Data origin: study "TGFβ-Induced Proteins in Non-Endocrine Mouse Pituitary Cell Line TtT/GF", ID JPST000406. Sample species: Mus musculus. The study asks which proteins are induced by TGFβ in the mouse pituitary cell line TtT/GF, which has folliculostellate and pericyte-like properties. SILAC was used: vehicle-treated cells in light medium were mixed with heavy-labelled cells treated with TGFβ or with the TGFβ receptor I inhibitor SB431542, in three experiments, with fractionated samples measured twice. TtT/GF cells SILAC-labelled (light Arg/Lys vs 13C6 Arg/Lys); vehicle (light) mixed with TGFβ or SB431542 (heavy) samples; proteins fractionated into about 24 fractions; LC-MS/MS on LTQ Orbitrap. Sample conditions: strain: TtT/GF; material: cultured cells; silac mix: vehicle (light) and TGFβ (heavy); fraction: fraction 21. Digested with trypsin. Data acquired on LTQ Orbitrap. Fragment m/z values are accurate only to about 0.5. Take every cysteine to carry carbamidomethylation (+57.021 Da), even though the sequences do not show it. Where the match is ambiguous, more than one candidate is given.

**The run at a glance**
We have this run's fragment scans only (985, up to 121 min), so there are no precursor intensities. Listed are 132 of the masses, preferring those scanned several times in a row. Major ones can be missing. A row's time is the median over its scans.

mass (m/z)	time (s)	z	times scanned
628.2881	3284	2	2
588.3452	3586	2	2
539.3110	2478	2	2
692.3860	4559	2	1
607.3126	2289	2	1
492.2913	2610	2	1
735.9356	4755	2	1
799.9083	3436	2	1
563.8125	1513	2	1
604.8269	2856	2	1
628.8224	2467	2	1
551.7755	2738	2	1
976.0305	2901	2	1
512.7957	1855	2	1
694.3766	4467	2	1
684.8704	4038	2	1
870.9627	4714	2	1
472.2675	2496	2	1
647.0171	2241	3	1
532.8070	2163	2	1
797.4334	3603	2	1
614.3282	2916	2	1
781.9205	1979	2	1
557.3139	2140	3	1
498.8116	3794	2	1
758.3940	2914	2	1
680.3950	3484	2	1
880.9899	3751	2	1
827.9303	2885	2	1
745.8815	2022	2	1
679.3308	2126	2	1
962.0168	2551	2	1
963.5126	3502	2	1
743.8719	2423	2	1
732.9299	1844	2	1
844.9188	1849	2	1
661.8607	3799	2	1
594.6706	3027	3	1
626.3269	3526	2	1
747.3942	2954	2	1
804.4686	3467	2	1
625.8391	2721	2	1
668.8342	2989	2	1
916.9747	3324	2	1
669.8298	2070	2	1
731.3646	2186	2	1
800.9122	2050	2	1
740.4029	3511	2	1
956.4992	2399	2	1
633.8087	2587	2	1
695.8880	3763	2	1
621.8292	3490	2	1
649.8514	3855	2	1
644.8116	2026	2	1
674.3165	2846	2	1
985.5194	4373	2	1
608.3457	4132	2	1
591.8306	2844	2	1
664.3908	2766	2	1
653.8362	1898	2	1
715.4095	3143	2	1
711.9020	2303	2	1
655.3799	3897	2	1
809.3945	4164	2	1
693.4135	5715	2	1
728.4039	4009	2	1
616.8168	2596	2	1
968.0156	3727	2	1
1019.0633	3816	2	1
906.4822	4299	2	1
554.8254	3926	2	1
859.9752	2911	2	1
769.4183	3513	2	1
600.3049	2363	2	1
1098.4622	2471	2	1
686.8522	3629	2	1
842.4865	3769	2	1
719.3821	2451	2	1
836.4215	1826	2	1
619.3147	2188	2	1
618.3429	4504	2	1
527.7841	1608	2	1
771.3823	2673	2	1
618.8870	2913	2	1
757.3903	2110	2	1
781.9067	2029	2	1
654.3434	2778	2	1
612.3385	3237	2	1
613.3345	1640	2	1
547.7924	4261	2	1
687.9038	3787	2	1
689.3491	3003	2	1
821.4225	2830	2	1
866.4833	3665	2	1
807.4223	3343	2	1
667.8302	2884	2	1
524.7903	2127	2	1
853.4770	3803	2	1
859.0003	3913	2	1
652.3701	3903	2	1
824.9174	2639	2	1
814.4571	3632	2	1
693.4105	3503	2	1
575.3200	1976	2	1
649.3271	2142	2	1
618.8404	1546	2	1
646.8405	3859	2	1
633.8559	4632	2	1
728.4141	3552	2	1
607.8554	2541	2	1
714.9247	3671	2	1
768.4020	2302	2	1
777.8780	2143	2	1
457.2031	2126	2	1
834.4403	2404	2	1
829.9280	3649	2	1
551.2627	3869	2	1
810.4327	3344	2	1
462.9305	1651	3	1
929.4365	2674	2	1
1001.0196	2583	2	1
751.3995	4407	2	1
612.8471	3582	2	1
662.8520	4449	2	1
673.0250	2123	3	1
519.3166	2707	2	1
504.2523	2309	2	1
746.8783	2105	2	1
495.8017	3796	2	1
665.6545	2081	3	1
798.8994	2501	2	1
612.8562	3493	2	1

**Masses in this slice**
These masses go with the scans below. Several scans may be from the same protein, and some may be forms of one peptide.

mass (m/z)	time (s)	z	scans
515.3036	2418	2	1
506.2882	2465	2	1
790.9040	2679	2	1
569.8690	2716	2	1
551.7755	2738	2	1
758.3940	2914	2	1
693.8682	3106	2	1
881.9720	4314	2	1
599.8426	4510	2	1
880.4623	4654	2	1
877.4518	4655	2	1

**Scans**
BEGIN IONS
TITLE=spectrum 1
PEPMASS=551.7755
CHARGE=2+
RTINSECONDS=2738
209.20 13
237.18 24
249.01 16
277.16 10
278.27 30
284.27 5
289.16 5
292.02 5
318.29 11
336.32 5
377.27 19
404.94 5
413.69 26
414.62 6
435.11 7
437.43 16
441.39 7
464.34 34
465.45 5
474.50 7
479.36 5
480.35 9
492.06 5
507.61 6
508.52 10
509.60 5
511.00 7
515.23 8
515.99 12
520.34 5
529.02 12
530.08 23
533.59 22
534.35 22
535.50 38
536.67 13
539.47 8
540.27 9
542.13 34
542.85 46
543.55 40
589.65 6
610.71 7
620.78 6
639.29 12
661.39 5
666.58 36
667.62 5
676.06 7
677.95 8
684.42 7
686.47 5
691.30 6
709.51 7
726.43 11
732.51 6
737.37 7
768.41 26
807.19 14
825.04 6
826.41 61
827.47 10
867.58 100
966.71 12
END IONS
First choice: YLCMASVPR(+6)
Confidence in the match: 99%
Competing matches: n/a
Protein: Cell surface glycoprotein MUC18 (Mcam, Q8R2Y2)
Ion assignments: 826.41 -> y(7); 542.85 -> p-H2O(2+); 535.50 -> y(5); 666.58 -> y(6); 464.34 -> y(4); 278.27 -> y(2); 413.69 -> y(7)(2+); 377.27 -> y(3); 536.67 -> y(5) 13C; 639.29 -> b(5); 726.43 -> b(6); 827.47 -> y(7) 13C; 277.16 -> b(2); 540.27 -> a(4); 465.45 -> y(4) 13C; 667.62 -> y(6) 13C

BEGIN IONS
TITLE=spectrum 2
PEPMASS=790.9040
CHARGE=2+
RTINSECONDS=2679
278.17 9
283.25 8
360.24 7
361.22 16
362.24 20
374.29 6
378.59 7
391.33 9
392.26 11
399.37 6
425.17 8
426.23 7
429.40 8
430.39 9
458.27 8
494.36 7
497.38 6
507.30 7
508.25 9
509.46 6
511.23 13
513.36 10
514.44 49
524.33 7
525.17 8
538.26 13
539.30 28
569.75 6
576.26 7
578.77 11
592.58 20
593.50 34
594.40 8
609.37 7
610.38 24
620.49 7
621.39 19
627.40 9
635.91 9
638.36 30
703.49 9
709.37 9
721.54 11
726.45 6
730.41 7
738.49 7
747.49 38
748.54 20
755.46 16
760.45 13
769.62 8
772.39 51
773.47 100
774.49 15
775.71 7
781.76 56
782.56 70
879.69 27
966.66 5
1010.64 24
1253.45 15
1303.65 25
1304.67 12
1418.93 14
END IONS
First choice: YFNEMSAQGLR(+6)PR(+6)
Confidence in the match: 99%
Competing matches: n/a
Protein: Coiled-coil domain-containing protein 6 (Ccdc6, D3YZP9)
Ion assignments: 781.76 -> p-H2O(2+); 772.39 -> b(6); 514.44 -> y(9)(2+); 593.50 -> y(5)-NH3; 1303.65 -> b(11); 1010.64 -> y(9)-NH3 or b(9)-H2O; 610.38 -> y(5); 1304.67 -> b(11) 13C; 721.54 -> y(6)-NH3; 578.77 -> y(10)(2+); 278.17 -> y(2); 635.91 -> y(11)(2+); 709.37 -> y(12)(2+); 283.25 -> a(2); 425.17 -> b(3); 594.40 -> y(5)-NH3 13C; 738.49 -> y(6)

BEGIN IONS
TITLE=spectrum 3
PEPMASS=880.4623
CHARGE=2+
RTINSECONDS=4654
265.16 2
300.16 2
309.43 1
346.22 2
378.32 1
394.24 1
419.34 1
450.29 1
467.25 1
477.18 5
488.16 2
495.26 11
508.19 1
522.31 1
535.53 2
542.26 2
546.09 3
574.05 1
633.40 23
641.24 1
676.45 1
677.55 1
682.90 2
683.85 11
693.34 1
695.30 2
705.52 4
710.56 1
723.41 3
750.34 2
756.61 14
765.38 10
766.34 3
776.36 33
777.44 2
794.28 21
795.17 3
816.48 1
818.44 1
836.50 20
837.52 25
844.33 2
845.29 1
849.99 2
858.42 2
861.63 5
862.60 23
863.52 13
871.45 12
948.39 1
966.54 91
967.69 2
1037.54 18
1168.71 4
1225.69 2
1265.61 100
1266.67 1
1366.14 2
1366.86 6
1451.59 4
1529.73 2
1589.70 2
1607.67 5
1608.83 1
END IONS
First choice: VMYTPMAPGNYLIGVK(+6)
Confidence in the match: 99%
Competing matches: n/a
Protein: Filamin-B (Flnb, Q80X90)
Ion assignments: 1265.61 -> y(12); 966.54 -> y(9); 776.36 -> b(7)-H2O; 633.40 -> y(12)(2+); 794.28 -> b(7); 1037.54 -> y(10); 756.61 -> y(14)-H2O(2+); 871.45 -> p-H2O(2+); 495.26 -> b(4); 683.85 -> y(13)(2+); 765.38 -> y(14)(2+); 1366.86 -> y(13); 1607.67 -> b(15); 477.18 -> b(4)-H2O; 1451.59 -> b(13); 1168.71 -> y(11); 723.41 -> b(6); 795.17 -> b(7) 13C; 1529.73 -> y(14); 967.69 -> y(9) 13C; 777.44 -> b(7)-H2O 13C; 1266.67 -> y(12) 13C; 1608.83 -> b(15) 13C

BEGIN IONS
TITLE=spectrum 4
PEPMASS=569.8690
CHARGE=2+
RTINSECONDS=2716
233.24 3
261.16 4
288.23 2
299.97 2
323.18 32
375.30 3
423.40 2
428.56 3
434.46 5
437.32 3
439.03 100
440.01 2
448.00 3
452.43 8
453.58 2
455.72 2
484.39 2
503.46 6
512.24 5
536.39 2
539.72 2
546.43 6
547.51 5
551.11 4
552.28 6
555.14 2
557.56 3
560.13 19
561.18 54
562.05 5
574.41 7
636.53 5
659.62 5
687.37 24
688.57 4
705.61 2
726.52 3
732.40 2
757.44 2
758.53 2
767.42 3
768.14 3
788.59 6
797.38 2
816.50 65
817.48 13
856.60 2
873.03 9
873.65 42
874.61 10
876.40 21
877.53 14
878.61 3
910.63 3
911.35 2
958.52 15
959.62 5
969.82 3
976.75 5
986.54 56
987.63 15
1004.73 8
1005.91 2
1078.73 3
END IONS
First choice: R(+6)VLQALEGLK(+6)
Confidence in the match: 99%
Competing matches: n/a
Protein: Small ribosomal subunit protein eS19 (Rps19, Q9CZX8)
Ion assignments: 439.03 -> y(8)(2+); 816.50 -> b(7); 986.54 -> b(9); 561.18 -> p-H2O(2+); 873.65 -> b(8); 323.18 -> y(3); 687.37 -> b(6); 987.63 -> b(9) 13C; 958.52 -> y(9)-H2O or a(9); 817.48 -> b(7) 13C; 874.61 -> b(8) 13C; 452.43 -> y(4); 574.41 -> b(5); 503.46 -> b(4); 976.75 -> y(9); 636.53 -> y(6); 688.57 -> b(6) 13C; 375.30 -> b(3); 856.60 -> b(8)-NH3; 453.58 -> y(4) 13C

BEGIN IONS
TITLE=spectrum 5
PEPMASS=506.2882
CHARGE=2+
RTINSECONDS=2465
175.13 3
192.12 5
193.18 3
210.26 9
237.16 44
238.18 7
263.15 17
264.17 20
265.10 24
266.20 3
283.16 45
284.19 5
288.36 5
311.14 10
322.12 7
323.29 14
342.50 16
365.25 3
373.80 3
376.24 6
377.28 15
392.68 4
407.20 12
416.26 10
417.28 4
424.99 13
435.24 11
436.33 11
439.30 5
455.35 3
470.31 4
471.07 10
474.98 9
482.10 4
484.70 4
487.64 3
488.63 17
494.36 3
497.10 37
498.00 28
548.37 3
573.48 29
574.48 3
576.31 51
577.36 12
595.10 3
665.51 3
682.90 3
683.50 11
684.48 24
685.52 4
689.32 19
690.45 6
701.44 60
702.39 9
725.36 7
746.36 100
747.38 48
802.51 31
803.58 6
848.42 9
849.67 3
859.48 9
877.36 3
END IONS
First choice: YFQHLLGK(+6)
Confidence in the match: 99%
Competing matches: n/a
Protein: Hypoxia up-regulated protein 1 (Hyou1, Q9JKR6)
Ion assignments: 701.44 -> y(6); 576.31 -> b(4); 283.16 -> a(2); 497.10 -> p-H2O(2+); 802.51 -> b(6); 573.48 -> y(5); 684.48 -> y(6)-NH3; 689.32 -> b(5); 323.29 -> y(3); 424.99 -> y(7)(2+); 577.36 -> b(4) 13C; 436.33 -> y(4); 683.50 -> y(6)-H2O; 311.14 -> b(2); 848.42 -> y(7); 702.39 -> y(6) 13C; 210.26 -> y(2); 859.48 -> b(7); 690.45 -> b(5) 13C; 803.58 -> b(6) 13C; 192.12 -> y(2)-H2O; 439.30 -> b(3); 685.52 -> y(6)-NH3 13C; 574.48 -> y(5) 13C

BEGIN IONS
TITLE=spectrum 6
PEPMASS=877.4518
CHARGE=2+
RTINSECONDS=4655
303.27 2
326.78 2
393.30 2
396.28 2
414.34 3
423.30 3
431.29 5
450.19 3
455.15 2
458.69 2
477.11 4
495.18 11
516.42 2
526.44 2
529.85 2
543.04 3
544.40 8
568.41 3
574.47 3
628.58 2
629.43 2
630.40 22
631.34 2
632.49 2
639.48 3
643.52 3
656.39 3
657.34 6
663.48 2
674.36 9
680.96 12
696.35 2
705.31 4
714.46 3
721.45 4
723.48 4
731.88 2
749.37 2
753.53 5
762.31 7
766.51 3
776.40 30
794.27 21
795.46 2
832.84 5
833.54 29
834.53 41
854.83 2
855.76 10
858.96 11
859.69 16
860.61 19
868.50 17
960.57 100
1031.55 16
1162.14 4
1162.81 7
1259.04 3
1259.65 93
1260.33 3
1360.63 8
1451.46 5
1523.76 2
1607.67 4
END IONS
Against scan 3, this peptide measures about 6.02 Da lighter. Recurring here: that scan's b(4), b(6), b(7) and b(15). Moved by the same mass, divided by the ion's charge: scan 3's y(9) to 960.57, y(10) to 1031.55, y(12) to 1259.65, y(12)(2+) to 630.40, y(13) to 1360.63.
First choice: VMYTPMAPGNYLIGVK
Confidence in the match: 99%
Competing matches: n/a
Protein: Filamin-B (Flnb, Q80X90)
Ion assignments: 960.57 -> y(9); 1259.65 -> y(12); 776.40 -> b(7)-H2O; 630.40 -> y(12)(2+); 794.27 -> b(7); 868.50 -> p-H2O(2+); 1031.55 -> y(10); 680.96 -> y(13)(2+); 495.18 -> b(4); 674.36 -> y(6)-H2O; 1360.63 -> y(13); 762.31 -> y(14)(2+); 705.31 -> b(6)-H2O; 1607.67 -> b(15); 477.11 -> b(4)-H2O; 723.48 -> b(6); 766.51 -> a(7); 516.42 -> y(10)(2+); 303.27 -> y(3); 795.46 -> b(7) 13C; 1523.76 -> y(14)

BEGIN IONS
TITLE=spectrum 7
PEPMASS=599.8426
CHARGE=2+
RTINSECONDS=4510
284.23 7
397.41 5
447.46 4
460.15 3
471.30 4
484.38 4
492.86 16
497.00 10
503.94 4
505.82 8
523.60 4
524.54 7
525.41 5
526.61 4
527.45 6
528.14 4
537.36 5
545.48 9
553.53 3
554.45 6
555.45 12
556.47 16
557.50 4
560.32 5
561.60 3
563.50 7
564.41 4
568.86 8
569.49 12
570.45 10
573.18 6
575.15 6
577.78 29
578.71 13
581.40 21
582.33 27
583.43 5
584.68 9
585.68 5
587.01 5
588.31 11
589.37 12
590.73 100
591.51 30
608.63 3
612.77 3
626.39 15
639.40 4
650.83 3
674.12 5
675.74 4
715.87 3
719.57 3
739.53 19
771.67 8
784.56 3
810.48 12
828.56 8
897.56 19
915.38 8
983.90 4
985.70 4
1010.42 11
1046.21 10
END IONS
First choice: TSLSALTQLMK(+6)
Confidence in the match: 99%
Competing matches: n/a
Protein: Syntaxin-binding protein 3 (Stxbp3, Q60770)
Ion assignments: 590.73 -> p-H2O(2+); 897.56 -> y(8); 739.53 -> y(6); 626.39 -> y(5); 555.45 -> b(6)-H2O; 810.48 -> y(7); 1010.42 -> y(9); 497.00 -> y(9)-H2O(2+); 505.82 -> y(9)(2+); 915.38 -> b(9); 397.41 -> y(3); 784.56 -> b(8)-H2O; 460.15 -> b(5)

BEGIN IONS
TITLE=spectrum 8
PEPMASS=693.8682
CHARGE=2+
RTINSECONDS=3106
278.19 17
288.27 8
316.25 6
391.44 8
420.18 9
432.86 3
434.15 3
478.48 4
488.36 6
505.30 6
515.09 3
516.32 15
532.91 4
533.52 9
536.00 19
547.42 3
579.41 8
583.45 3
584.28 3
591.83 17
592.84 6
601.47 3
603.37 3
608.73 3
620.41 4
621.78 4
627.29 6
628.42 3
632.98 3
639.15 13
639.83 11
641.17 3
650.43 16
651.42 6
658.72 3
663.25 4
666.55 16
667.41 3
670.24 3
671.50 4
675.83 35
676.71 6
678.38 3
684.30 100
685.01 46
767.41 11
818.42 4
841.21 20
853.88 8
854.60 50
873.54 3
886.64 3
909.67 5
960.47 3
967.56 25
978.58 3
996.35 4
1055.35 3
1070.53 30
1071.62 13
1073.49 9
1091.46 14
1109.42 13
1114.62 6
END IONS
First choice: TGNFISTSTSLPR(+6)
Confidence in the match: 99%
Competing matches: n/a
Protein: U3 small nucleolar RNA-associated protein 18 homolog (Utp18, Q5SSI6)
Ion assignments: 854.60 -> y(8); 685.01 -> p-H2O(2+); 967.56 -> y(9); 278.19 -> y(2); 666.55 -> y(6); 516.32 -> b(5)-NH3; 1091.46 -> b(11)-H2O; 1109.42 -> b(11); 767.41 -> y(7); 533.52 -> b(5); 420.18 -> b(4); 391.44 -> y(3); 579.41 -> y(5); 505.30 -> a(5); 1114.62 -> y(10); 478.48 -> y(4); 996.35 -> b(10); 620.41 -> b(6); 667.41 -> y(6) 13C; 978.58 -> b(10)-H2O; 603.37 -> b(6)-NH3

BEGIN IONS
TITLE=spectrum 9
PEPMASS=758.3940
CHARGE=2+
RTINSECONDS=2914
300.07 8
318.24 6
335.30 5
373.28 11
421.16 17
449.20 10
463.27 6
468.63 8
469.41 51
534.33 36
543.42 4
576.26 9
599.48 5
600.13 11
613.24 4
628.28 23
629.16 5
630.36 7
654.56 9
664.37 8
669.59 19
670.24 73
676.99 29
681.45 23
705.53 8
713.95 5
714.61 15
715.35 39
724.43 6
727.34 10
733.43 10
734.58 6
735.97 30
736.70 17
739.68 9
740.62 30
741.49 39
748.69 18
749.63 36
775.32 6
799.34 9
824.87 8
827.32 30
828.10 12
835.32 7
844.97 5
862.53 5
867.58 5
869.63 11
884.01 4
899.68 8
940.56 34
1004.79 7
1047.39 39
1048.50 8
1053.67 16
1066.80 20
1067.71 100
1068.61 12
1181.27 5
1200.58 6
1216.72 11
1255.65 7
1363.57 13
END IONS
First choice: YPGMPAFAPDK(+6)PGR(+6)
Confidence in the match: 99%
Competing matches: n/a
Protein: Serum paraoxonase/lactonase 3 (Pon3, Q62087)
Ion assignments: 1067.71 -> y(10); 469.41 -> y(4); 1047.39 -> b(10); 534.33 -> y(10)(2+); 749.63 -> p-H2O(2+); 676.99 -> y(13)(2+); 681.45 -> y(6); 628.28 -> y(12)(2+); 421.16 -> a(4); 1068.61 -> y(10) 13C; 600.13 -> y(11)(2+); 449.20 -> b(4); 1048.50 -> b(10) 13C; 300.07 -> b(3)-H2O; 664.37 -> y(6)-NH3; 899.68 -> y(8); 1255.65 -> y(12); 835.32 -> b(8); 599.48 -> b(6)-H2O; 335.30 -> y(3)

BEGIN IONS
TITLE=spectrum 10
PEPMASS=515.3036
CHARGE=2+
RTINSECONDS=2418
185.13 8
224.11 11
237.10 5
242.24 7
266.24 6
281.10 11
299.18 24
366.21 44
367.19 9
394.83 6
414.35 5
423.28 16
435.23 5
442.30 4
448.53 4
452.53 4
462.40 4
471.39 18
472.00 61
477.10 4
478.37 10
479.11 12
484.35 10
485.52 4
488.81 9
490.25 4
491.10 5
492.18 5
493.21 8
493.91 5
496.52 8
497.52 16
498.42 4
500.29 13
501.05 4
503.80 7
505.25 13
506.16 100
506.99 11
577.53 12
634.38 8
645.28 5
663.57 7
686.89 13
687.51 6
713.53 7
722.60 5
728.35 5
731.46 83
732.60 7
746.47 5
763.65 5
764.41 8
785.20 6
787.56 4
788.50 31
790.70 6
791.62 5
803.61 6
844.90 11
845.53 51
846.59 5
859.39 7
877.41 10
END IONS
First choice: SPGGPGPLTLK(+6)
Confidence in the match: 99%
Competing matches: n/a
Protein: Zyxin (Zyx, Q62523)
Ion assignments: 506.16 -> p-H2O(2+); 731.46 -> y(7); 472.00 -> y(10)(2+); 845.53 -> y(9); 366.21 -> y(7)(2+); 788.50 -> y(8); 299.18 -> b(4); 423.28 -> y(9)(2+); 577.53 -> y(5); 224.11 -> b(3)-H2O; 281.10 -> b(4)-H2O; 877.41 -> b(10); 185.13 -> b(2); 634.38 -> y(6); 764.41 -> b(9); 859.39 -> b(10)-H2O; 713.53 -> y(7)-H2O; 242.24 -> b(3); 732.60 -> y(7) 13C; 266.24 -> y(2); 394.83 -> y(8)(2+); 846.59 -> y(9) 13C; 746.47 -> b(9)-H2O; 435.23 -> b(6)-H2O; 645.28 -> b(8)-H2O; 462.40 -> y(4)-H2O

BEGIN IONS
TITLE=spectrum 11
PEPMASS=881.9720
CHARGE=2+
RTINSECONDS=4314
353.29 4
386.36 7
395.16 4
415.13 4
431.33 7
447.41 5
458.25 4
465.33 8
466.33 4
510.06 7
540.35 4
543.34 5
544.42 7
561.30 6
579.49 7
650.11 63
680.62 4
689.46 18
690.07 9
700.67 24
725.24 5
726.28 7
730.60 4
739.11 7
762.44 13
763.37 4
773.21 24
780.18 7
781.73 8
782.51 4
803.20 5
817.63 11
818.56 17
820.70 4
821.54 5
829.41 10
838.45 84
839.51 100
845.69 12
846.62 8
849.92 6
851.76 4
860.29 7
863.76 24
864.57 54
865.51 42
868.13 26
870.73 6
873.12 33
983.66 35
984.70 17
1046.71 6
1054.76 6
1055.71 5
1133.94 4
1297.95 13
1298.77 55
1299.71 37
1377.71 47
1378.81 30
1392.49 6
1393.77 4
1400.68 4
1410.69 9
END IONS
First choice: VTYTPM(ox)APGSYLISIK(+6)
Confidence in the match: 99%
Competing matches: n/a
Protein: Filamin-A (Flna, Q8BTM8)
Ion assignments: 650.11 -> y(12)(2+); 1298.77 -> y(12); 1299.71 -> y(12) 13C; 983.66 -> y(9); 873.12 -> p-H2O(2+); 700.67 -> y(13)(2+); 773.21 -> y(14)-H2O(2+); 984.70 -> y(9) 13C; 762.44 -> b(7)-H2O; 829.41 -> y(7); 1410.69 -> b(13); 465.33 -> b(4); 579.49 -> y(5); 544.42 -> b(5)-H2O; 1054.76 -> y(10); 447.41 -> b(4)-H2O; 1055.71 -> y(10) 13C; 763.37 -> b(7)-H2O 13C; 353.29 -> y(3)

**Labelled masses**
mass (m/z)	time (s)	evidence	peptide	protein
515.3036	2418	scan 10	SPGGPGPLTLK(+6)	Zyx
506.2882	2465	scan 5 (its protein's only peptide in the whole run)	YFQHLLGK(+6)	Hyou1 (rests on one peptide)
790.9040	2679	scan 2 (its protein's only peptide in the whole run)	YFNEMSAQGLR(+6)PR(+6)	Ccdc6 (rests on one peptide)
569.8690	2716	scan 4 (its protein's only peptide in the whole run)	R(+6)VLQALEGLK(+6)	Rps19 (rests on one peptide)
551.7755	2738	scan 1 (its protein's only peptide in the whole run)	YLCMASVPR(+6)	Mcam (rests on one peptide)
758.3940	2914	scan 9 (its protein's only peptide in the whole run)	YPGMPAFAPDK(+6)PGR(+6)	Pon3 (rests on one peptide)
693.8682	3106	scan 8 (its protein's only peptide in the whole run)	TGNFISTSTSLPR(+6)	Utp18 (rests on one peptide)
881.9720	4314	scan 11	VTYTPM(ox)APGSYLISIK(+6)	Flna
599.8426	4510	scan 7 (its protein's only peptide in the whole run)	TSLSALTQLMK(+6)	Stxbp3 (rests on one peptide)
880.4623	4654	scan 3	VMYTPMAPGNYLIGVK(+6)	Flnb
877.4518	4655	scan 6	VMYTPMAPGNYLIGVK	Flnb